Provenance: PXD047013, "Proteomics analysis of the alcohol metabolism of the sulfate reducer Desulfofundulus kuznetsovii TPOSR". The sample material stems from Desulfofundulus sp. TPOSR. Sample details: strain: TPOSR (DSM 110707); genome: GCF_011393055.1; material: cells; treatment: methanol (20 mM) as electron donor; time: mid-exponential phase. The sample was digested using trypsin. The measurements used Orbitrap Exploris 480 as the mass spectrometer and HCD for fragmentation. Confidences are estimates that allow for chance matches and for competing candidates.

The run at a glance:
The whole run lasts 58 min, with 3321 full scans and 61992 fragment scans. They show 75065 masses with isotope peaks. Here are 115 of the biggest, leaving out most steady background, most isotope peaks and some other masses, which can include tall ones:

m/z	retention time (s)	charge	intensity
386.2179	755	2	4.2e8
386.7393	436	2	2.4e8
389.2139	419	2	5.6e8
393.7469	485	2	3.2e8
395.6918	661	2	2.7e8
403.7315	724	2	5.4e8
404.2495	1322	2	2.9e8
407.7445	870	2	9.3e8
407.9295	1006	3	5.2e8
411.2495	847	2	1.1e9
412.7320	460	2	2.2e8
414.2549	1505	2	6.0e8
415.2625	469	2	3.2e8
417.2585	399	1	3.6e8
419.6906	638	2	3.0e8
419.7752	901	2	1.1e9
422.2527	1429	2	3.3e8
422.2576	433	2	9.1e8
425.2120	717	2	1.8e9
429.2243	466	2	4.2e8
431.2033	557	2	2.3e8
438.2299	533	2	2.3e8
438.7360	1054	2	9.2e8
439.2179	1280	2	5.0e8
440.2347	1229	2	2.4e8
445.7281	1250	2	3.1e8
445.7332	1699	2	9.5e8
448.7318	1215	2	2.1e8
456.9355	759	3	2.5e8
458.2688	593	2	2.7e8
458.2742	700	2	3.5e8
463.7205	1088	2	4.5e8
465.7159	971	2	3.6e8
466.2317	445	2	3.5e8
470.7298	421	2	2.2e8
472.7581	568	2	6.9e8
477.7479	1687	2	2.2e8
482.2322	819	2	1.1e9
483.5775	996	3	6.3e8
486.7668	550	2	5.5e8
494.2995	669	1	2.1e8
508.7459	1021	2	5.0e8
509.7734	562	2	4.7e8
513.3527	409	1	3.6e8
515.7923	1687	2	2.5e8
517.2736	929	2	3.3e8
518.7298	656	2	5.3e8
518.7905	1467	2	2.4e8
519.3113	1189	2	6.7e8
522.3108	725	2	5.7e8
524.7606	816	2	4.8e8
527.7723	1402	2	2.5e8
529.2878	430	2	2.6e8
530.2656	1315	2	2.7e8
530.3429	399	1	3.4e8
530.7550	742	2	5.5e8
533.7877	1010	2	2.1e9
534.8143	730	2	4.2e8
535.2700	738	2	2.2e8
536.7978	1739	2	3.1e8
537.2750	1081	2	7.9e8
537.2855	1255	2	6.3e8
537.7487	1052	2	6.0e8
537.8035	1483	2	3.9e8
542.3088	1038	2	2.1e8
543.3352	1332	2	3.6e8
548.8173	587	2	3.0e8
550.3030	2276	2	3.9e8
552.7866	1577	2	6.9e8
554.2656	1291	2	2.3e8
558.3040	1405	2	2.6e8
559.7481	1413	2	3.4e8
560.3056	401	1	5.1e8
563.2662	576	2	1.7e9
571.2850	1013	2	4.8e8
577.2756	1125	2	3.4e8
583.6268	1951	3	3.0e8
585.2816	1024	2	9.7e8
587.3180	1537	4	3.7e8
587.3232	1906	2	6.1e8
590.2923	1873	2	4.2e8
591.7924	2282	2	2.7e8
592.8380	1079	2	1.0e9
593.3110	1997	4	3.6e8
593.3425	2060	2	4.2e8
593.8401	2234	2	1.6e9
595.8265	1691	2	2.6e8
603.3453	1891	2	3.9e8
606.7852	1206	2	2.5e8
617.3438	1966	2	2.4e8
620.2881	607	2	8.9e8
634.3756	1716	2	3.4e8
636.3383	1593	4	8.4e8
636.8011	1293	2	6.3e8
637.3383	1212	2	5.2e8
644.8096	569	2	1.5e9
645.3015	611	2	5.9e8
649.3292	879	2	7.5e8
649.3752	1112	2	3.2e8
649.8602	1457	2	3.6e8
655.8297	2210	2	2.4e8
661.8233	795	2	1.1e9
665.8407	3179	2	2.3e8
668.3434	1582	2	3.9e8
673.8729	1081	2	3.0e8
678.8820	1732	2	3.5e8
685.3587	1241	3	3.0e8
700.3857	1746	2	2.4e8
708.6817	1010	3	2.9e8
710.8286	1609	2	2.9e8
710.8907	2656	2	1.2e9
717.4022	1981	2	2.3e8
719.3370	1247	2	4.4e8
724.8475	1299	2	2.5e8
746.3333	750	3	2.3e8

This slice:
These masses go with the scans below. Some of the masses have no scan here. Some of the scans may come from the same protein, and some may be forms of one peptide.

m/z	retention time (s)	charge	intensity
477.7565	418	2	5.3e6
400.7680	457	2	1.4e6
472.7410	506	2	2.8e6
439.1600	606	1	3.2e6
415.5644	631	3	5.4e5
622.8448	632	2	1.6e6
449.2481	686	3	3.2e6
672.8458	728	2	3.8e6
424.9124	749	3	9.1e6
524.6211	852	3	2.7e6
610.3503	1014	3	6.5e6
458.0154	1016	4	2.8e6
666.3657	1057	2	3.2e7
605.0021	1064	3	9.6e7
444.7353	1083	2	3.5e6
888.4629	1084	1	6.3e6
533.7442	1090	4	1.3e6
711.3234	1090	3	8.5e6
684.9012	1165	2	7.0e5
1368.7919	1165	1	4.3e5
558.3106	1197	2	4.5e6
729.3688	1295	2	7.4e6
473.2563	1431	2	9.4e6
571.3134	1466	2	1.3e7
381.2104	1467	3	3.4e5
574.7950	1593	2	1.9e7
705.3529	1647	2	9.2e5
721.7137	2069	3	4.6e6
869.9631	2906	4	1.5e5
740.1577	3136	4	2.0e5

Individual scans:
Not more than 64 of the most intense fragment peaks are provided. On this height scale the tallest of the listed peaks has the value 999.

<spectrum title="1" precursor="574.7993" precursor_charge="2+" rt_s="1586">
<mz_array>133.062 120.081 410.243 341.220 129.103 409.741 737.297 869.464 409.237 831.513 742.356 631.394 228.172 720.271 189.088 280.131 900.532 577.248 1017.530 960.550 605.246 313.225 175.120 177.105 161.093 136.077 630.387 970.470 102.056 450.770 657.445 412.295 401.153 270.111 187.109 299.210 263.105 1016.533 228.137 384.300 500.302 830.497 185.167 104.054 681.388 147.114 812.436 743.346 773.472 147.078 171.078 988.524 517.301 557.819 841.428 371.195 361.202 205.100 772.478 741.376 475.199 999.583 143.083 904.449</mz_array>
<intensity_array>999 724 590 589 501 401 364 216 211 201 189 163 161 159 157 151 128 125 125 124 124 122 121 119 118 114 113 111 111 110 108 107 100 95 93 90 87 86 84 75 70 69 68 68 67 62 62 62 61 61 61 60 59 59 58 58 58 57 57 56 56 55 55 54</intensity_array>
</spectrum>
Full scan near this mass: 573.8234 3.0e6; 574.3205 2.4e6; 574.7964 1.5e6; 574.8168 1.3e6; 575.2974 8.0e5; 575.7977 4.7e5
Matches: {"VKALPDGMGFN": "fairly confident"}
From: Chaperonin GroEL (groEL, A0A1M6E6S5, Desulfofundulus thermosubterraneus)
Peak assignments: 133.062: y1, 280.131: y2, 737.297: y7, 228.172: b2, 299.210: b3, 412.295: b4, 681.388: b7, 812.436: b8, 869.464: b9, 1016.533: b10, 263.105: y2-NH3, 720.271: y7-NH3, 384.300: a4, 270.111: internal-PDG, 313.225: internal-KAL, 401.153: internal-PDGM, 605.246: internal-PDGMGF, 104.054: immonium M, 120.081: immonium F

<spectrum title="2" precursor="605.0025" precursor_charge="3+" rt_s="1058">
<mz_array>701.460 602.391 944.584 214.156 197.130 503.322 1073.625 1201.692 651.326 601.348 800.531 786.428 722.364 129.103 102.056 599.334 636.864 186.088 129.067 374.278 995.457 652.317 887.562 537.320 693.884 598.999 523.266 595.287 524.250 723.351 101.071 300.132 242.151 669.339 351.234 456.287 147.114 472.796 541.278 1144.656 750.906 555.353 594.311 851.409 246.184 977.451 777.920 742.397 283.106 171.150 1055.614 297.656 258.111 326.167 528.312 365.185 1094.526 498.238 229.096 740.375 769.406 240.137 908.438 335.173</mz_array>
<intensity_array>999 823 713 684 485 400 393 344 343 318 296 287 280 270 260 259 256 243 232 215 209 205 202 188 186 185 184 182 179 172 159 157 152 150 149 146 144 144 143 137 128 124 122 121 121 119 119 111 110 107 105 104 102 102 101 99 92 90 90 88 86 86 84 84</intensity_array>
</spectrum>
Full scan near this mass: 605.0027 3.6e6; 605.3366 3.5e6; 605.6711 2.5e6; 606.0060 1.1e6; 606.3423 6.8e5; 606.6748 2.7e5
Matches: {"QIANNAGAEGSVVVEKVK": "confident"}
From: Chaperonin GroEL (groEL, A0A1M6E6S5, Desulfofundulus thermosubterraneus)
Peak assignments: 147.114: y1, 246.184: y2, 374.278: y3, 503.322: y4, 602.391: y5, 701.460: y6, 351.234: y6 2+, 800.531: y7, 887.562: y8, 944.584: y9, 472.796: y9 2+, 1073.625: y10, 537.320: y10 2+, 1144.656: y11, 1201.692: y12, 601.348: y12 2+, 636.864: y13 2+, 693.884: y14 2+, 750.906: y15 2+, 786.428: y16 2+, 242.151: b2, 541.278: b5, 669.339: b7, 740.375: b8, 129.103: y1-H2O, 1055.614: y10-H2O, 528.312: y10-H2O 2+, 742.397: y15-NH3 2+, 777.920: y16-NH3 2+, 523.266: b5-H2O, 524.250: b5-NH3, 595.287: b6-NH3, 651.326: b7-H2O, 722.364: b8-H2O, 723.351: b8-NH3, 851.409: b9-H2O, 908.438: b10-H2O, 995.457: b11-H2O, 1094.526: b12-H2O, 101.071: a1, 214.156: a2, 598.999: precursor-H2O 3+, 599.334: precursor-NH3 3+, 129.067: internal-AG, 186.088: internal-AN, 229.096: internal-NN, 258.111: internal-GAE, 300.132: internal-ANN, 456.287: internal-VVEK, 102.056: immonium E

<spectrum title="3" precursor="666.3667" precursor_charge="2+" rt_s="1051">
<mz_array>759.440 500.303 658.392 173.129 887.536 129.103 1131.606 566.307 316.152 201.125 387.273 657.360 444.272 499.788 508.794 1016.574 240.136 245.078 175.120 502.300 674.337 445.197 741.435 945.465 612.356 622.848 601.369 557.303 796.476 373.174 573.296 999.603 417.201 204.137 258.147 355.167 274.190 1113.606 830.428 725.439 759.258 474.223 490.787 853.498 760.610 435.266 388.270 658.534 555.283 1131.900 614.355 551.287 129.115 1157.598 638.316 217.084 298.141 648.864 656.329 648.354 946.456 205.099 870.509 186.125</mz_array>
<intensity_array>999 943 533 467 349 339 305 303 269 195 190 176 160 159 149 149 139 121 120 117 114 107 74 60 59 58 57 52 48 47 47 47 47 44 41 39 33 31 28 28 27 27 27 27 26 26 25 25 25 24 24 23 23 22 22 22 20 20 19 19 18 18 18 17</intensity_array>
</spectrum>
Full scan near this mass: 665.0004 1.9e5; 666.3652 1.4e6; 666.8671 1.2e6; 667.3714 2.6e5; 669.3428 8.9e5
Matches: {"SLDEKTGVDIVR": "confident"}
From: Chaperonin GroEL (groEL, A0A1M6E6S5, Desulfofundulus thermosubterraneus)
Peak assignments: 175.120: y1, 274.190: y2, 387.273: y3, 502.300: y4, 601.369: y5, 658.392: y6, 759.440: y7, 887.536: y8, 444.272: y8 2+, 1016.574: y9, 508.794: y9 2+, 1131.606: y10, 566.307: y10 2+, 622.848: y11 2+, 201.125: b2, 316.152: b3, 445.197: b4, 573.296: b5, 674.337: b6, 830.428: b8, 945.465: b9, 741.435: y7-H2O, 870.509: y8-NH3, 435.266: y8-H2O 2+, 499.788: y9-H2O 2+, 1113.606: y10-H2O, 557.303: y10-H2O 2+, 298.141: b3-H2O, 555.283: b5-H2O, 656.329: b6-H2O, 173.129: a2, 417.201: a4, 657.360: precursor-H2O 2+, 217.084: internal-DE-CO, 240.136: internal-EK-H2O, 245.078: internal-DE, 258.147: internal-EK, 373.174: internal-DEK, 474.223: internal-DEKT, 129.115: immonium R

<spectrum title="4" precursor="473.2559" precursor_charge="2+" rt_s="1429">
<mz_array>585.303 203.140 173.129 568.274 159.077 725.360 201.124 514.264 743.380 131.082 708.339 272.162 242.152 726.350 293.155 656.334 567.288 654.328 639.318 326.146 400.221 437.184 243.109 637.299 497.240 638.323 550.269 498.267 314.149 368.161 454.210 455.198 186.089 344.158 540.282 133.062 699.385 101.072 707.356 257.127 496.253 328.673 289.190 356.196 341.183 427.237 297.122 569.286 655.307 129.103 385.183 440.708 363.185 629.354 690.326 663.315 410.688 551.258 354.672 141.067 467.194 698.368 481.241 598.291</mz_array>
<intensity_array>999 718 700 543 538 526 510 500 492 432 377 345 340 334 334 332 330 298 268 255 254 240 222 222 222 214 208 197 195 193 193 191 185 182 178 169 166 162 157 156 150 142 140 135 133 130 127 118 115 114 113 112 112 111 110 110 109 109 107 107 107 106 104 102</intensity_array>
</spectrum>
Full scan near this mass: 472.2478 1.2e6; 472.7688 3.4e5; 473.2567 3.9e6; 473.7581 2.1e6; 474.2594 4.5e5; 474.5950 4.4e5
Matches: {"SALQNAASIA": "confident"}
From: Chaperonin GroEL (groEL, A0A1M6E6S5, Desulfofundulus thermosubterraneus)
Peak assignments: 203.140: y2, 159.077: b2, 272.162: b3, 400.221: b4, 514.264: b5, 585.303: b6, 656.334: b7, 743.380: b8, 141.067: b2-H2O, 496.253: b5-H2O, 497.240: b5-NH3, 567.288: b6-H2O, 568.274: b6-NH3, 638.323: b7-H2O, 639.318: b7-NH3, 725.360: b8-H2O, 726.350: b8-NH3, 131.082: a2, 173.129: internal-SI-CO, 186.089: internal-NA, 201.124: internal-SI, 242.152: internal-LQ, 243.109: internal-QN, 257.127: internal-NAA, 314.149: internal-QNA, 344.158: internal-NAAS, 356.196: internal-LQN, 385.183: internal-QNAA, 101.072: immonium Q

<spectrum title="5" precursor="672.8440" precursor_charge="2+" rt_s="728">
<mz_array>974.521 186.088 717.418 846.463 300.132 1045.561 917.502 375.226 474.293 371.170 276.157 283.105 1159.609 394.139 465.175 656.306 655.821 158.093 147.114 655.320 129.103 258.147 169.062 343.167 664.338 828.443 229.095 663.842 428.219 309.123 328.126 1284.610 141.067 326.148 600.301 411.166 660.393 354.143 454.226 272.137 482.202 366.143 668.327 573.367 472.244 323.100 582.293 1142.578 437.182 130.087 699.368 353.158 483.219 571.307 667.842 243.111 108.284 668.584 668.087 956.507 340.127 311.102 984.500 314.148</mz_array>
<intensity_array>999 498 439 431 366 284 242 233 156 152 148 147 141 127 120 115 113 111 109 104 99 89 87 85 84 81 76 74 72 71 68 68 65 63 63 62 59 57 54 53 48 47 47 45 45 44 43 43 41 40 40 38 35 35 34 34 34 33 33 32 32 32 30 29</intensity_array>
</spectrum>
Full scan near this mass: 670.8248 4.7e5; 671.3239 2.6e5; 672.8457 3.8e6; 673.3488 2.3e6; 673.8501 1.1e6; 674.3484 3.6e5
Matches: {"ANNAGAEGSVVVEK": "confident"}
From: Chaperonin GroEL (groEL, A0A1M6E6S5, Desulfofundulus thermosubterraneus)
Peak assignments: 147.114: y1, 276.157: y2, 375.226: y3, 474.293: y4, 573.367: y5, 660.393: y6, 717.418: y7, 846.463: y8, 917.502: y9, 974.521: y10, 1045.561: y11, 1159.609: y12, 186.088: b2, 300.132: b3, 371.170: b4, 129.103: y1-H2O, 130.087: y1-NH3, 258.147: y2-H2O, 828.443: y8-H2O, 956.507: y10-H2O, 1142.578: y12-NH3, 169.062: b2-NH3, 283.105: b3-NH3, 353.158: b4-H2O, 354.143: b4-NH3, 411.166: b5-NH3, 482.202: b6-NH3, 158.093: a2, 272.137: a3, 663.842: precursor-H2O 2+, 664.338: precursor-NH3 2+, 229.095: internal-NN, 243.111: internal-NAG, 314.148: internal-NAGA

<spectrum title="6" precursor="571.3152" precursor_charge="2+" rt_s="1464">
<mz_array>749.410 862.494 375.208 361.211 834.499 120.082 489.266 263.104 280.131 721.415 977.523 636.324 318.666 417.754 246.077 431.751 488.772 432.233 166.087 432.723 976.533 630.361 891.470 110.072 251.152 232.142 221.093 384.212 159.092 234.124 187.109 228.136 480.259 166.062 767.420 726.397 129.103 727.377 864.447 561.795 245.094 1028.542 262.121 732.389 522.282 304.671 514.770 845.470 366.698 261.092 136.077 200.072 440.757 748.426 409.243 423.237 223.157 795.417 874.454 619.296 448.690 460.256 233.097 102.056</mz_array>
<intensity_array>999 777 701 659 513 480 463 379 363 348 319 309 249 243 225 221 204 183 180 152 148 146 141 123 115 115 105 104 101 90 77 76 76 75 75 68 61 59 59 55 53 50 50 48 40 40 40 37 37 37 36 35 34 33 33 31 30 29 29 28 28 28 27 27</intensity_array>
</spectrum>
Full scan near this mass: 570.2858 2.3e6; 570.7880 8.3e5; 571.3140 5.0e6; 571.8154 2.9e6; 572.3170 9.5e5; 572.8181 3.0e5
Matches: {"IHRDNLINF": "confident"}
From: Aconitase (SAMN02745219_01632, A0A1M6G4Z4, Desulfofundulus thermosubterraneus)
Peak assignments: 166.087: y1, 280.131: y2, 891.470: y7, 1028.542: y8, 514.770: y8 2+, 251.152: b2, 522.282: b4, 636.324: b5, 318.666: b5 2+, 749.410: b6, 375.208: b6 2+, 862.494: b7, 431.751: b7 2+, 976.533: b8, 488.772: b8 2+, 262.121: y2-H2O, 263.104: y2-NH3, 874.454: y7-NH3, 619.296: b5-NH3, 732.389: b6-NH3, 366.698: b6-NH3 2+, 845.470: b7-NH3, 423.237: b7-NH3 2+, 480.259: b8-NH3 2+, 223.157: a2, 721.415: a6, 834.499: a7, 228.136: internal-NL, 110.072: immonium H, 120.082: immonium F

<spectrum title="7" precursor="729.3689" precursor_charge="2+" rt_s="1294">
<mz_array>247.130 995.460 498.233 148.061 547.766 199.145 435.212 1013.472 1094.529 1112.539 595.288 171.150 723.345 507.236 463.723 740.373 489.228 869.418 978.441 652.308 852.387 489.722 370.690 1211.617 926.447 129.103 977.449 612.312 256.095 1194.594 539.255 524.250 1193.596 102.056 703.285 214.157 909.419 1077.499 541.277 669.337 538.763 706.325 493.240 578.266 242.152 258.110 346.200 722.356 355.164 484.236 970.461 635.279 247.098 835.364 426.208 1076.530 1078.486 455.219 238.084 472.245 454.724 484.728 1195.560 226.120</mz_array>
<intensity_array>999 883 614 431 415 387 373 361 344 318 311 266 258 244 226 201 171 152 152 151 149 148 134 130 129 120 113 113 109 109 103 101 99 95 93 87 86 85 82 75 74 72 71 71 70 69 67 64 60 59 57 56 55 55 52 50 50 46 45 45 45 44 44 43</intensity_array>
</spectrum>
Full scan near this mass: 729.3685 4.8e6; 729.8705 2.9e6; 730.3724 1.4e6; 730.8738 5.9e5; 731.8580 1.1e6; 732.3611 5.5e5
Against scan 2, the neutral mass is about 355.26 Da lighter. Shared peaks include that scan's b2, b5, b7 and b8. Moved by the same mass: that scan's y4 to 148.061 (y1 here), y5 to 247.130 (y2 here), y6 to 346.200 (y3 here).
Matches: {"QIANNAGAEGSVVVE": "confident"}
From: Chaperonin GroEL (groEL, A0A1M6E6S5, Desulfofundulus thermosubterraneus)
Peak assignments: 148.061: y1, 247.130: y2, 346.200: y3, 242.152: b2, 541.277: b5, 612.312: b6, 669.337: b7, 740.373: b8, 869.418: b9, 926.447: b10, 1013.472: b11, 1112.539: b12, 1211.617: b13, 524.250: b5-NH3, 595.288: b6-NH3, 652.308: b7-NH3, 722.356: b8-H2O, 723.345: b8-NH3, 852.387: b9-NH3, 909.419: b10-NH3, 995.460: b11-H2O, 1094.529: b12-H2O, 1193.596: b13-H2O, 1194.594: b13-NH3, 214.157: a2, 171.150: internal-VV-CO, 199.145: internal-VV, 258.110: internal-GAE, 102.056: immonium E

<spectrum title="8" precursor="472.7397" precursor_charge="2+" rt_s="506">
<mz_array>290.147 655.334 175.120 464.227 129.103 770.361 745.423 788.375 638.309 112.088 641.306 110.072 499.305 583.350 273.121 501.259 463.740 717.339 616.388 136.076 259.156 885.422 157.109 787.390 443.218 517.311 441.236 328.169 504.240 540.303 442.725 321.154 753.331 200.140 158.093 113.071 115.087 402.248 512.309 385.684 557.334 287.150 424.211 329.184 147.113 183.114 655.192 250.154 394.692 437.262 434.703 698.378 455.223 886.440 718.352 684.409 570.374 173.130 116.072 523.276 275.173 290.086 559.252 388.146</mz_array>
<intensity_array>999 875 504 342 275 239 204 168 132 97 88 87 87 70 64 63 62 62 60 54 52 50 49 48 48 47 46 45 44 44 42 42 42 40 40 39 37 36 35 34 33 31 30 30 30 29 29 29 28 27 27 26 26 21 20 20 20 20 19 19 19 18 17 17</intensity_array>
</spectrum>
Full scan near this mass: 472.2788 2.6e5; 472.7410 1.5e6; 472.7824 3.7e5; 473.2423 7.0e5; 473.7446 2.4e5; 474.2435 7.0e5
Matches: {"RFHVDDR": "confident"}
From: Aconitase (SAMN02745219_01632, A0A1M6G4Z4, Desulfofundulus thermosubterraneus)
Peak assignments: 175.120: y1, 290.147: y2, 504.240: y4, 641.306: y5, 321.154: y5 2+, 788.375: y6, 394.692: y6 2+, 441.236: b3, 540.303: b4, 655.334: b5, 328.169: b5 2+, 770.361: b6, 385.684: b6 2+, 157.109: y1-H2O, 158.093: y1-NH3, 273.121: y2-NH3, 388.146: y3-NH3, 287.150: b2-NH3, 424.211: b3-NH3, 523.276: b4-NH3, 638.309: b5-NH3, 753.331: b6-NH3, 512.309: a4, 463.740: precursor-H2O 2+, 464.227: precursor-NH3 2+, 110.072: immonium H, 112.088: immonium R-NH3

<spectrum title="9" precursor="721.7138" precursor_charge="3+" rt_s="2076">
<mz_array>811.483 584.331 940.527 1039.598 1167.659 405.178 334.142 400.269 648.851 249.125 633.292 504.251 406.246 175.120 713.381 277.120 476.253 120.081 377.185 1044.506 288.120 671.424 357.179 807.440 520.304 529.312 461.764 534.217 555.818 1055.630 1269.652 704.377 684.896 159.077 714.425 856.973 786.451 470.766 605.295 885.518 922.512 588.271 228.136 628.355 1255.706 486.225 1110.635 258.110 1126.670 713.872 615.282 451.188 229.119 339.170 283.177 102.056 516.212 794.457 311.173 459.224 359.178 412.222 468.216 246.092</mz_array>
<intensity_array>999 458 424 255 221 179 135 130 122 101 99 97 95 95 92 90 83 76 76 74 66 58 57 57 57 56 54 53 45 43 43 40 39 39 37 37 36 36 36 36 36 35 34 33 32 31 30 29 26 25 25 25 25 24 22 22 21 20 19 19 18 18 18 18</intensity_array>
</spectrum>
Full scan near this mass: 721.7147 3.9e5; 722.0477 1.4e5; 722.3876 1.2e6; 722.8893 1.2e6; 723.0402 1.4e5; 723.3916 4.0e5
Matches: {"TGEYVNMIEAGIVDPAKVTR": "fairly confident"}
From: Chaperonin GroEL (groEL, A0A1M6E6S5, Desulfofundulus thermosubterraneus)
Peak assignments: 175.120: y1, 671.424: y6, 786.451: y7, 885.518: y8, 1055.630: y10, 1126.670: y11, 1255.706: y12, 628.355: y12 2+, 684.896: y13 2+, 807.440: y15 2+, 856.973: y16 2+, 159.077: b2, 288.120: b3, 451.188: b4, 102.056: immonium E

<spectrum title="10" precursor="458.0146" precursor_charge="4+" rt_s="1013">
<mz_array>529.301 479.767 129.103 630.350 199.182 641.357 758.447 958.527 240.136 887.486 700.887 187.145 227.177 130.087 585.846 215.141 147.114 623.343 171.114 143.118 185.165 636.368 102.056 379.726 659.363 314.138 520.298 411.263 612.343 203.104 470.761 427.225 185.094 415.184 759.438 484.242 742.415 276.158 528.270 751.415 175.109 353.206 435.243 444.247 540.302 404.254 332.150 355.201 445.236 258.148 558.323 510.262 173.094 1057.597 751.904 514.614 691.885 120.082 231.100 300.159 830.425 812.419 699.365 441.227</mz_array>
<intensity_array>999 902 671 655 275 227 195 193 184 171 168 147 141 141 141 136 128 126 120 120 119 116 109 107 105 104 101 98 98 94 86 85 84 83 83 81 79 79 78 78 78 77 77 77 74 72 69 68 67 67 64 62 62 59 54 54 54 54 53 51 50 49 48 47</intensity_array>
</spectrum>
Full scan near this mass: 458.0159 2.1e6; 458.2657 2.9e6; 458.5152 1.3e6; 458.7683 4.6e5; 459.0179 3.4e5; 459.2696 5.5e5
Matches: {"ILTTETLVAEKPEKEK": "confident"}
From: Chaperonin GroEL (groEL, A0A1M6E6S5, Desulfofundulus thermosubterraneus)
Peak assignments: 147.114: y1, 276.158: y2, 404.254: y3, 630.350: y5, 758.447: y6, 379.726: y6 2+, 887.486: y7, 444.247: y7 2+, 958.527: y8, 479.767: y8 2+, 1057.597: y9, 529.301: y9 2+, 353.206: y9 3+, 585.846: y10 2+, 636.368: y11 2+, 700.887: y12 2+, 751.415: y13 2+, 227.177: b2, 558.323: b5, 659.363: b6, 129.103: y1-H2O, 130.087: y1-NH3, 258.148: y2-H2O, 612.343: y5-H2O, 435.243: y7-H2O 2+, 470.761: y8-H2O 2+, 520.298: y9-H2O 2+, 691.885: y12-H2O 2+, 742.415: y13-H2O 2+, 411.263: b4-H2O, 540.302: b5-H2O, 641.357: b6-H2O, 199.182: a2, 143.118: internal-VA-CO, 171.114: internal-VA, 175.109: internal-TT-CO, 185.094: internal-TT-H2O, 187.145: internal-LT-CO, 203.104: internal-TT, 215.141: internal-LT, 231.100: internal-TE, 300.159: internal-VAE, 314.138: internal-TTE-H2O, 332.150: internal-TTE, 355.201: internal-EKP, 484.242: internal-EKPE, 102.056: immonium E

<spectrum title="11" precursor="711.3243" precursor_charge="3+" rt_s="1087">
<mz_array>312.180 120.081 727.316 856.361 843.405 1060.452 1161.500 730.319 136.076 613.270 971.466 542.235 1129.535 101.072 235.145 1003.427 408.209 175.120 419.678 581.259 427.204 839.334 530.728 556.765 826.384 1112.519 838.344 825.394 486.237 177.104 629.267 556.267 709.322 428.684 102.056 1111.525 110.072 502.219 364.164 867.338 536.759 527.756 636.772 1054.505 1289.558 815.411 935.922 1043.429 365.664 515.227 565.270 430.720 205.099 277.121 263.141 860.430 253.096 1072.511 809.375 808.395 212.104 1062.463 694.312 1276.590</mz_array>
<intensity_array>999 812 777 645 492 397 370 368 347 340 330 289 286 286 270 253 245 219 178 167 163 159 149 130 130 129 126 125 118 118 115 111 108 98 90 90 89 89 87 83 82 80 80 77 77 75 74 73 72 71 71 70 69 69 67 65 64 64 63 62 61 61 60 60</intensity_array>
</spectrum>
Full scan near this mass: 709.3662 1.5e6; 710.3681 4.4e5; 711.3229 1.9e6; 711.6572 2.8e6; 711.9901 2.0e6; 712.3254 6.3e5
Matches: {"YVDHNTLQTGFENADDHR": "confident"}
From: Aconitase (SAMN02745219_01632, A0A1M6G4Z4, Desulfofundulus thermosubterraneus)
Peak assignments: 175.120: y1, 312.180: y2, 427.204: y3, 542.235: y4, 613.270: y5, 727.316: y6, 364.164: y6 2+, 856.361: y7, 428.684: y7 2+, 1003.427: y8, 502.219: y8 2+, 1060.452: y9, 530.728: y9 2+, 1161.500: y10, 581.259: y10 2+, 1289.558: y11, 809.375: y14 2+, 263.141: b2, 515.227: b4, 629.267: b5, 730.319: b6, 365.664: b6 2+, 843.405: b7, 971.466: b8, 486.237: b8 2+, 1072.511: b9, 536.759: b9 2+, 1129.535: b10, 565.270: b10 2+, 1276.590: b11, 205.099: y3-H2O 2+, 838.344: y7-H2O, 839.334: y7-NH3, 419.678: y7-H2O 2+, 1043.429: y9-NH3, 636.772: y11-NH3 2+, 825.394: b7-H2O, 826.384: b7-NH3, 1054.505: b9-H2O, 527.756: b9-H2O 2+, 1111.525: b10-H2O, 1112.519: b10-NH3, 556.267: b10-H2O 2+, 235.145: a2, 815.411: a7, 253.096: internal-DH, 277.121: internal-FE, 101.072: immonium Q, 102.056: immonium E, 110.072: immonium H, 120.081: immonium F, 136.076: immonium Y, 556.765: b10-H2O 2+ isotope

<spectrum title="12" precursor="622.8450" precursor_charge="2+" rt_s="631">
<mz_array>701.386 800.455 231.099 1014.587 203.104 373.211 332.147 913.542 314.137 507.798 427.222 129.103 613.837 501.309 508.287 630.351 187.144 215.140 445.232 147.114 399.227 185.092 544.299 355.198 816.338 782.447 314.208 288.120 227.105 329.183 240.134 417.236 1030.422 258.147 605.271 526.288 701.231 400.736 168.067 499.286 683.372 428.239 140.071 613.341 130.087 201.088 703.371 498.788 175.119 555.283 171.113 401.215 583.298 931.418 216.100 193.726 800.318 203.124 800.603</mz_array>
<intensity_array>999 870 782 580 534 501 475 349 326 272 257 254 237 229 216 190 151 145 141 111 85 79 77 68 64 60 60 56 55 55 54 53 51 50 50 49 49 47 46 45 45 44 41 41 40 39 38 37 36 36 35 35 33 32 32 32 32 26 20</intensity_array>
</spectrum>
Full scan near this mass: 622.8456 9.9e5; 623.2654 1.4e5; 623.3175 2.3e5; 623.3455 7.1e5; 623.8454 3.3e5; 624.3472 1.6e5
Matches: {"TETLVAEKPEK": "confident"}
From: Chaperonin GroEL (groEL, A0A1M6E6S5, Desulfofundulus thermosubterraneus)
Peak assignments: 147.114: y1, 373.211: y3, 501.309: y4, 630.351: y5, 701.386: y6, 800.455: y7, 400.736: y7 2+, 913.542: y8, 1014.587: y9, 507.798: y9 2+, 231.099: b2, 332.147: b3, 445.232: b4, 544.299: b5, 129.103: y1-H2O, 130.087: y1-NH3, 258.147: y2-H2O, 355.198: y3-H2O, 683.372: y6-H2O, 782.447: y7-H2O, 498.788: y9-H2O 2+, 499.286: y9-NH3 2+, 314.137: b3-H2O, 427.222: b4-H2O, 526.288: b5-H2O, 203.104: a2, 417.236: a4, 613.837: precursor-H2O 2+, 171.113: internal-VA, 187.144: internal-TL-CO, 201.088: internal-AE, 215.140: internal-TL, 227.105: internal-PE, 314.208: internal-TLV, 329.183: internal-AEK

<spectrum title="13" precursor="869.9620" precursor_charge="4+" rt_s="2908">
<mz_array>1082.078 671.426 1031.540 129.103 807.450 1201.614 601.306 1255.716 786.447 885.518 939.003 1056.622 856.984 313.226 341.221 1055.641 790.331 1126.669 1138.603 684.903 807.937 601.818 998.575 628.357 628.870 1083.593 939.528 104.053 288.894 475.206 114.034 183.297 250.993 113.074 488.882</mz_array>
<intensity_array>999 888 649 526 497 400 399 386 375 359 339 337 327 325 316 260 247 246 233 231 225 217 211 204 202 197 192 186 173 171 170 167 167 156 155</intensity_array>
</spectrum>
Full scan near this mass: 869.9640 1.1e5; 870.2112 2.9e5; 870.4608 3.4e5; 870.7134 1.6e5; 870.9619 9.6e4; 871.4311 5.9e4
Relative to scan 9, the neutral mass is about 1313.70 Da heavier. The peaks in common include that scan's y8, y10, y11, y12, y12 2+, y13 2+, y15 2+ and y16 2+.
Matches: {"VKALPDGMGFNALTGEYVNMIEAGIVDPAKVTR": "fairly confident"}
From: Chaperonin GroEL (groEL, A0A1M6E6S5, Desulfofundulus thermosubterraneus)
Peak assignments: 671.426: y6, 786.447: y7, 885.518: y8, 1055.641: y10, 1126.669: y11, 1255.716: y12, 628.357: y12 2+, 684.903: y13 2+, 807.450: y15 2+, 856.984: y16 2+, 1031.540: y19 2+, 1082.078: y20 2+, 1138.603: y21 2+, 1201.614: b12, 601.306: b12 2+, 313.226: internal-KAL, 341.221: internal-AGIV, 104.053: immonium M

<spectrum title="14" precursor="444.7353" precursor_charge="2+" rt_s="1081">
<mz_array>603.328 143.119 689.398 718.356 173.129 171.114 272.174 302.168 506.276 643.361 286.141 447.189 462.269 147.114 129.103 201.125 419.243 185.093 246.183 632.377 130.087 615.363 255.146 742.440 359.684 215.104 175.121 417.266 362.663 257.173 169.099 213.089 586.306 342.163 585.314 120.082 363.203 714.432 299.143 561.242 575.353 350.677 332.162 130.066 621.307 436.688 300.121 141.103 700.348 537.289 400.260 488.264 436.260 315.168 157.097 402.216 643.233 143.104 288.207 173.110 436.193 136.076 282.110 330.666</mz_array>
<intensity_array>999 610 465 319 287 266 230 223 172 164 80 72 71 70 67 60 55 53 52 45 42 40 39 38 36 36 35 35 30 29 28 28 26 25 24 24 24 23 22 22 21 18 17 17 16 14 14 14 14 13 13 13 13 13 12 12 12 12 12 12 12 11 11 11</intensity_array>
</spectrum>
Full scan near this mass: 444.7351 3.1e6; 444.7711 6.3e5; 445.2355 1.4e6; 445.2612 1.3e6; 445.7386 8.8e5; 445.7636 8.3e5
Matches: {"AVDPSFPR": "confident"}
From: Aconitase (SAMN02745219_01632, A0A1M6G4Z4, Desulfofundulus thermosubterraneus)
Peak assignments: 175.121: y1, 272.174: y2, 419.243: y3, 506.276: y4, 603.328: y5, 302.168: y5 2+, 718.356: y6, 359.684: y6 2+, 171.114: b2, 286.141: b3, 255.146: y2-NH3, 402.216: y3-NH3, 488.264: y4-H2O, 585.314: y5-H2O, 586.306: y5-NH3, 700.348: y6-H2O, 350.677: y6-H2O 2+, 143.119: a2, 157.097: internal-PS-CO, 185.093: internal-PS, 213.089: internal-DP, 215.104: internal-VD, 282.110: internal-DPS-H2O, 300.121: internal-DPS, 332.162: internal-PSF, 447.189: internal-DPSF, 120.082: immonium F

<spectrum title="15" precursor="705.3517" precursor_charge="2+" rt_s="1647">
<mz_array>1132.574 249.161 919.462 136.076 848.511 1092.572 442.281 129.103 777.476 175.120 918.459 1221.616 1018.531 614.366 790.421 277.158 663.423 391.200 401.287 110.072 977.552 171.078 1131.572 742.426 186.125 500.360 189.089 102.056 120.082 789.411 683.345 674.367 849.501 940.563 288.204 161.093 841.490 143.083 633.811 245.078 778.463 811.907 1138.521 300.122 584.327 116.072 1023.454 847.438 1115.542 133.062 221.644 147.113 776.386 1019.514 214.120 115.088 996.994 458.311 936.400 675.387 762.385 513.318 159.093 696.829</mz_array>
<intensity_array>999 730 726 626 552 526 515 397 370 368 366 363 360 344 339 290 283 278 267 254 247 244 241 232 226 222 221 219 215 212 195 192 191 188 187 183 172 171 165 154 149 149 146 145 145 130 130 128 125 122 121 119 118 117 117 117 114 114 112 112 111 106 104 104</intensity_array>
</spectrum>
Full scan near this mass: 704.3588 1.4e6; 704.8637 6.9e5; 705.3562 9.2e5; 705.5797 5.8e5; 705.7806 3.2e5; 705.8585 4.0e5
Matches: {"STEDEANYVLLR": "confident"}
From: Diadenosine tetraphosphate (Ap4A) hydrolase (SAMN02745219_00190, A0A1M6ALH2, Desulfofundulus thermosubterraneus)
Peak assignments: 175.120: y1, 288.204: y2, 401.287: y3, 500.360: y4, 663.423: y5, 777.476: y6, 848.511: y7, 977.552: y8, 1092.572: y9, 1221.616: y10, 189.089: b2, 171.078: b2-H2O, 300.122: b3-H2O, 161.093: a2, 696.829: precursor-NH3 2+, 102.056: immonium E, 136.076: immonium Y

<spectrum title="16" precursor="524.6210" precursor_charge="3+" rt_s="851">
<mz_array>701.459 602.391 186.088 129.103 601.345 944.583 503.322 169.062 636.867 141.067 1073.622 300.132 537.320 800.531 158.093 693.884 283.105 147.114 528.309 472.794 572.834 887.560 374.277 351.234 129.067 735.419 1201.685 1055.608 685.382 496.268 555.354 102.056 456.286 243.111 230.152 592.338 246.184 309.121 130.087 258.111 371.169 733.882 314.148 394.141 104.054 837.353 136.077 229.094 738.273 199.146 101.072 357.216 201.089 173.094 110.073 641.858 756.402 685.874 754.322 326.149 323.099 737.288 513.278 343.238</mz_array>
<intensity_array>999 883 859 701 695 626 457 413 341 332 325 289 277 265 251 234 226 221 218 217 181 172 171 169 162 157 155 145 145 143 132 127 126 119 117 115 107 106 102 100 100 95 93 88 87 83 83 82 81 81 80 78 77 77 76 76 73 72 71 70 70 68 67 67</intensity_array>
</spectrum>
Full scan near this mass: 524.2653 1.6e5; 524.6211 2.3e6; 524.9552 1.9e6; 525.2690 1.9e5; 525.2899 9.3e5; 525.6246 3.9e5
Compared with scan 5, the neutral mass is about 227.17 Da heavier. The peaks in common include that scan's b2, b3, b4 and y1. Moved by the same mass: that scan's y2 to 503.322 (y4 here), y3 to 602.391 (y5 here), y4 to 701.459 (y6 here), y5 to 800.531 (y7 here), y6 to 887.560 (y8 here).
Matches: {"ANNAGAEGSVVVEKVK": "confident"}
From: Chaperonin GroEL (groEL, A0A1M6E6S5, Desulfofundulus thermosubterraneus)
Peak assignments: 147.114: y1, 246.184: y2, 374.277: y3, 503.322: y4, 602.391: y5, 701.459: y6, 351.234: y6 2+, 800.531: y7, 887.560: y8, 944.583: y9, 472.794: y9 2+, 1073.622: y10, 537.320: y10 2+, 572.834: y11 2+, 1201.685: y12, 601.345: y12 2+, 636.867: y13 2+, 693.884: y14 2+, 186.088: b2, 300.132: b3, 371.169: b4, 129.103: y1-H2O, 130.087: y1-NH3, 1055.608: y10-H2O, 528.309: y10-H2O 2+, 592.338: y12-H2O 2+, 169.062: b2-NH3, 283.105: b3-NH3, 754.322: b9-H2O, 158.093: a2, 101.072: internal-AG-CO, 129.067: internal-AG, 173.094: internal-AE-CO, 199.146: internal-VV, 201.089: internal-AE, 229.094: internal-NN, 243.111: internal-NAG, 258.111: internal-GAE, 314.148: internal-NAGA, 357.216: internal-VEK, 456.286: internal-VVEK, 102.056: immonium E

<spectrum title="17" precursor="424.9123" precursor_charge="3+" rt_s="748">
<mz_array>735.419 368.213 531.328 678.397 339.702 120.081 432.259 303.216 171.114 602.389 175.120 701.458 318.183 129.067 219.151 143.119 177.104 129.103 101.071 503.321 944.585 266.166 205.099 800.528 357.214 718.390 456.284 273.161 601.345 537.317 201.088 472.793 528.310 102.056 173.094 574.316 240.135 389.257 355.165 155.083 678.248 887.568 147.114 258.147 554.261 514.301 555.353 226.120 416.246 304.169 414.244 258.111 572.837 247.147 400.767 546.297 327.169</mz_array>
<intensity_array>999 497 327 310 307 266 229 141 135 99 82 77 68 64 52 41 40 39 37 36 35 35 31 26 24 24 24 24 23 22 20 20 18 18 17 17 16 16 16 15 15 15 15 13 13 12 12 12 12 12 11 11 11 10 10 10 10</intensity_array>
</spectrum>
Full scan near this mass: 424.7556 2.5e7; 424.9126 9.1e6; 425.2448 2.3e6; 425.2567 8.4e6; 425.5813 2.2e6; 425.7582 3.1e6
Against scan 16, this peptide measures about 299.13 Da lighter. Shared peaks include scan 16's y6, y7, y8, y9, y9 2+, y10 2+, y11 2+ and y12 2+.
Matches: {"AGAEGSVVVEKVK": "fairly confident"}
From: Chaperonin GroEL (groEL, A0A1M6E6S5, Desulfofundulus thermosubterraneus)
Peak assignments: 147.114: y1, 503.321: y4, 602.389: y5, 701.458: y6, 800.528: y7, 400.767: y7 2+, 887.568: y8, 944.585: y9, 472.793: y9 2+, 537.317: y10 2+, 572.837: y11 2+, 601.345: y12 2+, 129.067: b2, 129.103: y1-H2O, 528.310: y10-H2O 2+, 554.261: b7-H2O, 101.071: a2, 102.056: immonium E

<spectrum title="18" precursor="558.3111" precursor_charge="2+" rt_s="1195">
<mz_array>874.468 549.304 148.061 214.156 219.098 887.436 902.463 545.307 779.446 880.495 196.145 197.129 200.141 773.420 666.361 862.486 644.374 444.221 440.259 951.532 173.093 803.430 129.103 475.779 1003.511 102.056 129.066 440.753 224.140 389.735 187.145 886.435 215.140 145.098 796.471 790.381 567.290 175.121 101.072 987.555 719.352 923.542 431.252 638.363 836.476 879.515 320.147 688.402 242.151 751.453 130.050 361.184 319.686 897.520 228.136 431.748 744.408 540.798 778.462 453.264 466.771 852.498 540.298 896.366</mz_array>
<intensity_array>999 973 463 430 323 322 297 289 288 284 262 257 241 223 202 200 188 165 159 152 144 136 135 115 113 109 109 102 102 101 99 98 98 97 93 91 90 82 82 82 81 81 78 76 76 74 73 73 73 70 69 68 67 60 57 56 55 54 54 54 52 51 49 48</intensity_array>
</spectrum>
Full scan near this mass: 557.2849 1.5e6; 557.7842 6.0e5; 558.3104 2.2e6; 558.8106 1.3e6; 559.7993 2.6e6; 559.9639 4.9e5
Matches: {"QIADRVLTAE": "confident"}
From: Acyl-CoA dehydrogenase (SAMN02745219_01816, A0A1M6GSH8, Desulfofundulus thermosubterraneus)
Peak assignments: 148.061: y1, 219.098: y2, 320.147: y3, 688.402: y6, 803.430: y7, 874.468: y8, 987.555: y9, 242.151: b2, 796.471: b7, 897.520: b8, 130.050: y1-H2O, 224.140: b2-H2O, 567.290: b5-NH3, 666.361: b6-NH3, 778.462: b7-H2O, 779.446: b7-NH3, 389.735: b7-H2O 2+, 879.515: b8-H2O, 880.495: b8-NH3, 440.259: b8-H2O 2+, 440.753: b8-NH3 2+, 951.532: b9-NH3, 475.779: b9-H2O 2+, 101.072: a1, 214.156: a2, 549.304: precursor-H2O 2+, 145.098: internal-TA-CO, 173.093: internal-TA, 187.145: internal-LT-CO, 197.129: internal-LT-H2O, 215.140: internal-LT, 102.056: immonium E

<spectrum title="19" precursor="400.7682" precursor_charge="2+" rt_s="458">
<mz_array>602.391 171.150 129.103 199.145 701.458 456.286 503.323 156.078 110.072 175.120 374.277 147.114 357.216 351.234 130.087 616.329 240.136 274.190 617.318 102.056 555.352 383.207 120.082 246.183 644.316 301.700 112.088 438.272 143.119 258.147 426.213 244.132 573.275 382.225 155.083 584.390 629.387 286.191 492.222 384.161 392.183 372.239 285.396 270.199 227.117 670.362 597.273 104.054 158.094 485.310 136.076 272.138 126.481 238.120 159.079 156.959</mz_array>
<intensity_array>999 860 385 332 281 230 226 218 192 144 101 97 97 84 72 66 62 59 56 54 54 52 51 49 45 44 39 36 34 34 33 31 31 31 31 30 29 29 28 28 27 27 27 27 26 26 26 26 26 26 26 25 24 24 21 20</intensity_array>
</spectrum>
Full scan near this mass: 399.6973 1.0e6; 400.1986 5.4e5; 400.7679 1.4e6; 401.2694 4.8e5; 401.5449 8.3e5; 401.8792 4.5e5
Against scan 17, this peptide measures about 472.19 Da lighter. The peaks in common include scan 17's y1, y4, y5 and y6.
Matches: {"VVVEKVK": "confident"}
From: Chaperonin GroEL (groEL, A0A1M6E6S5, Desulfofundulus thermosubterraneus)
Peak assignments: 147.114: y1, 246.183: y2, 374.277: y3, 503.323: y4, 602.391: y5, 301.700: y5 2+, 701.458: y6, 351.234: y6 2+, 199.145: b2, 555.352: b5, 129.103: y1-H2O, 130.087: y1-NH3, 485.310: y4-H2O, 171.150: a2, 240.136: internal-EK-H2O, 258.147: internal-EK, 357.216: internal-VEK, 456.286: internal-VVEK, 102.056: immonium E

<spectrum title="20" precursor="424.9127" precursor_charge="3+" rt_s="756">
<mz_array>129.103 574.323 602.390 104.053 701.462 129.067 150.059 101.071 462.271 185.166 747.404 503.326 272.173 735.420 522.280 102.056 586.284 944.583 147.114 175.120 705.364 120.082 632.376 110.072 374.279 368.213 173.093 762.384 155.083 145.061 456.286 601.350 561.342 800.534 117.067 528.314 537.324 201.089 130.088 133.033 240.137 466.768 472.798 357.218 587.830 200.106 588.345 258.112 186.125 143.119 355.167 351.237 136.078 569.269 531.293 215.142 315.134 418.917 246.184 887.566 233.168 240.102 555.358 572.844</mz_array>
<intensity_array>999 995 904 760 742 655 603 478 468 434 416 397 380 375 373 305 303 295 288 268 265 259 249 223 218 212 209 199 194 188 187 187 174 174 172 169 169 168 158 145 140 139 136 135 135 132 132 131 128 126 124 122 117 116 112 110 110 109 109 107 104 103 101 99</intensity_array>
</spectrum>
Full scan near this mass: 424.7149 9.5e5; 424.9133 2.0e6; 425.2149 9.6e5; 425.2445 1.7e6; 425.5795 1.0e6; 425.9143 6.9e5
Same precursor as scan 17 and at about the same time. Recurring here: scan 17's y6, y7, y8, y9, y9 2+, y10 2+, y11 2+ and y12 2+.
Matches: {"AGAEGSVVVEKVK": "confident"}
From: Chaperonin GroEL (groEL, A0A1M6E6S5, Desulfofundulus thermosubterraneus)
Peak assignments: 147.114: y1, 246.184: y2, 374.279: y3, 503.326: y4, 602.390: y5, 701.462: y6, 351.237: y6 2+, 800.534: y7, 887.566: y8, 944.583: y9, 472.798: y9 2+, 537.324: y10 2+, 572.844: y11 2+, 601.350: y12 2+, 129.067: b2, 200.106: b3, 129.103: y1-H2O, 130.088: y1-NH3, 528.314: y10-H2O 2+, 101.071: a2, 418.917: precursor-H2O 3+, 240.102: internal-GAE-H2O, 258.112: internal-GAE, 315.134: internal-GAEG, 357.218: internal-VEK, 456.286: internal-VVEK, 102.056: immonium E

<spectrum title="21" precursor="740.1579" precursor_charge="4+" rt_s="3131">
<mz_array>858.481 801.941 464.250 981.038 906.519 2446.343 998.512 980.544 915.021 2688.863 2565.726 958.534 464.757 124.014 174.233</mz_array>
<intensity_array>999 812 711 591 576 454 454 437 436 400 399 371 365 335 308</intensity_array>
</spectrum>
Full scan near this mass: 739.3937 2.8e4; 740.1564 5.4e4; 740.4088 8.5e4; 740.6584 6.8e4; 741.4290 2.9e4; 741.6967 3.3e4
Matches: {"SALQNAASIAAMILTTETLVAEKPEKEK": "tentative"}
From: Chaperonin GroEL (groEL, A0A1M6E6S5, Desulfofundulus thermosubterraneus), if the peptide is right
Peak assignments: 958.534: y8, 801.941: y14 2+, 858.481: y15 2+, 915.021: y16 2+, 980.544: y17 2+, 998.512: b11, 906.519: y16-NH3 2+, 981.038: y17 2+ isotope

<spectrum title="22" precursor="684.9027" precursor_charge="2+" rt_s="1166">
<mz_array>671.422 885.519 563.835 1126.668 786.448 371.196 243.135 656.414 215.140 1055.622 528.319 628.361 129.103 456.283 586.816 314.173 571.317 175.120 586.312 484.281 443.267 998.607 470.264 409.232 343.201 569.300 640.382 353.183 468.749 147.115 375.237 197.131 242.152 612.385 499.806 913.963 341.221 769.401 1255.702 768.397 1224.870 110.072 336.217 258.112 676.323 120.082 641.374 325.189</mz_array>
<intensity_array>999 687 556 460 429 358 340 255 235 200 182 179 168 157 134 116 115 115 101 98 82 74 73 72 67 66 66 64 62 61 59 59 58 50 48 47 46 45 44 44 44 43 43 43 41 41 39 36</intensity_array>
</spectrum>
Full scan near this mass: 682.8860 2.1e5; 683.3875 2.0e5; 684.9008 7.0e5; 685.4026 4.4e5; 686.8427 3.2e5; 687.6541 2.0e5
Against scan 9, this peptide measures about 794.33 Da lighter. Shared peaks include that scan's y1, y6, y7, y8, y10, y11, y12 and y12 2+.
Matches: {"IEAGIVDPAKVTR": "confident"}
From: Chaperonin GroEL (groEL, A0A1M6E6S5, Desulfofundulus thermosubterraneus)
Peak assignments: 175.120: y1, 375.237: y3, 671.422: y6, 336.217: y6 2+, 786.448: y7, 885.519: y8, 443.267: y8 2+, 998.607: y9, 499.806: y9 2+, 1055.622: y10, 528.319: y10 2+, 1126.668: y11, 563.835: y11 2+, 1255.702: y12, 628.361: y12 2+, 243.135: b2, 314.173: b3, 371.196: b4, 484.281: b5, 353.183: b4-H2O, 215.140: a2, 343.201: a4, 456.283: a5, 242.152: internal-AGI, 258.112: internal-EAG, 341.221: internal-AGIV

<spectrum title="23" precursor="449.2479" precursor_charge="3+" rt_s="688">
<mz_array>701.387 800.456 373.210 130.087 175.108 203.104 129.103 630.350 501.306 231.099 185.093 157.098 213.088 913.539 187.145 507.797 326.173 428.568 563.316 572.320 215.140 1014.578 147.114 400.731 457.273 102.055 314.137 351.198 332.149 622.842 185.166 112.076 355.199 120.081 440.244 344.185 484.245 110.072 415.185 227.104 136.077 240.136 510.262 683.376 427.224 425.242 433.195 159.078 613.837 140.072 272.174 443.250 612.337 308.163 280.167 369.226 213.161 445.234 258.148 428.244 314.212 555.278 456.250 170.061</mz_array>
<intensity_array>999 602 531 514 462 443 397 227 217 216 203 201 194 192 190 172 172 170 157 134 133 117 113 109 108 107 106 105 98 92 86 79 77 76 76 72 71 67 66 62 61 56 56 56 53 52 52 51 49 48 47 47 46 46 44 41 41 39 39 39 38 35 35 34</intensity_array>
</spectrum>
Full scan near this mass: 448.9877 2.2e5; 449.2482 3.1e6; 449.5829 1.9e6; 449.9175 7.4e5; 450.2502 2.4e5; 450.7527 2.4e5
Against scan 12, this peptide measures about 101.05 Da heavier. Recurring here: that scan's y3, y4, y5, y6, y7, y7 2+, y8 and y9 2+. Moved by the same mass: scan 12's b2 to 332.149 (b3 here), b3 to 433.195 (b4 here).
Matches: {"TTETLVAEKPEK": "confident"}
From: Chaperonin GroEL (groEL, A0A1M6E6S5, Desulfofundulus thermosubterraneus)
Peak assignments: 147.114: y1, 373.210: y3, 501.306: y4, 630.350: y5, 701.387: y6, 351.198: y6 2+, 800.456: y7, 400.731: y7 2+, 913.539: y8, 457.273: y8 2+, 507.797: y9 2+, 572.320: y10 2+, 622.842: y11 2+, 203.104: b2, 332.149: b3, 433.195: b4, 129.103: y1-H2O, 130.087: y1-NH3, 258.148: y2-H2O, 355.199: y3-H2O, 612.337: y5-H2O, 683.376: y6-H2O, 563.316: y10-H2O 2+, 613.837: y11-H2O 2+, 185.093: b2-H2O, 314.137: b3-H2O, 415.185: b4-H2O, 175.108: a2, 185.166: internal-LV-CO, 187.145: internal-TL-CO, 213.088: internal-TE-H2O, 213.161: internal-LV, 215.140: internal-TL, 227.104: internal-PE, 231.099: internal-TE, 314.212: internal-TLV, 326.173: internal-ETL-H2O, 344.185: internal-ETL, 443.250: internal-ETLV, 445.234: internal-TETL, 484.245: internal-EKPE, 102.055: immonium E

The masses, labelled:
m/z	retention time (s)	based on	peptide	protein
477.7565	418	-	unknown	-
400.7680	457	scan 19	VVVEKVK	groEL
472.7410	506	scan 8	RFHVDDR	Aconitase (A0A1M6G4Z4)
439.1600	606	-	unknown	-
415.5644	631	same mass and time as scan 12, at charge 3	TETLVAEKPEK	groEL
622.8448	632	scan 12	TETLVAEKPEK	groEL
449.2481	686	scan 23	TTETLVAEKPEK	groEL
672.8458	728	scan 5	ANNAGAEGSVVVEK	groEL
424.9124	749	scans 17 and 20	AGAEGSVVVEKVK	groEL
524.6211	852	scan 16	ANNAGAEGSVVVEKVK	groEL
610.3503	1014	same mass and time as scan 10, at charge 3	ILTTETLVAEKPEKEK	groEL
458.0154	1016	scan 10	ILTTETLVAEKPEKEK	groEL
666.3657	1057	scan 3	SLDEKTGVDIVR	groEL
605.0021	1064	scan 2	QIANNAGAEGSVVVEKVK	groEL
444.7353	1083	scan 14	AVDPSFPR	Aconitase (A0A1M6G4Z4)
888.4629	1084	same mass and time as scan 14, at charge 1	AVDPSFPR	Aconitase (A0A1M6G4Z4)
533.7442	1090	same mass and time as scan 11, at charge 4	YVDHNTLQTGFENADDHR	Aconitase (A0A1M6G4Z4)
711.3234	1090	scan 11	YVDHNTLQTGFENADDHR	Aconitase (A0A1M6G4Z4)
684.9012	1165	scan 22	IEAGIVDPAKVTR	groEL
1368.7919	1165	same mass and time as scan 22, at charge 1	IEAGIVDPAKVTR	groEL
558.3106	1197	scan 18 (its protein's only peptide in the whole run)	QIADRVLTAE	Acyl-CoA dehydrogenase (A0A1M6GSH8) (rests on one peptide)
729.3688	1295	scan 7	QIANNAGAEGSVVVE	groEL
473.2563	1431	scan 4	SALQNAASIA	groEL
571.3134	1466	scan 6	IHRDNLINF	Aconitase (A0A1M6G4Z4)
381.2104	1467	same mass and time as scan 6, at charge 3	IHRDNLINF	Aconitase (A0A1M6G4Z4)
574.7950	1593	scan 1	VKALPDGMGFN	groEL
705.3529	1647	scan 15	STEDEANYVLLR	Diadenosine tetraphosphate (Ap4A) hydrolase (A0A1M6ALH2)
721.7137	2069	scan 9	TGEYVNMIEAGIVDPAKVTR	groEL
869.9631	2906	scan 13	VKALPDGMGFNALTGEYVNMIEAGIVDPAKVTR	groEL
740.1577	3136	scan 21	SALQNAASIAAMILTTETLVAEKPEKEK (uncertain)	groEL, if the peptide is right

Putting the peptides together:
- Scans 1, 2, 3, 4, 5, 7, 9, 10, 12, 13, 16, 17, 19, 20, 22 and 23: 15 peptides of Chaperonin GroEL (groEL, A0A1M6E6S5, Desulfofundulus thermosubterraneus). These scans cover residues 432-443, 452-510 and 513-528 of its 539 residues. Scan 21 may belong here too.
- Scans 6, 8, 11 and 14: 4 peptides of Aconitase (SAMN02745219_01632, A0A1M6G4Z4, Desulfofundulus thermosubterraneus). These scans cover residues 62-79, 426-432, 506-513 and 558-566 of its 640 residues.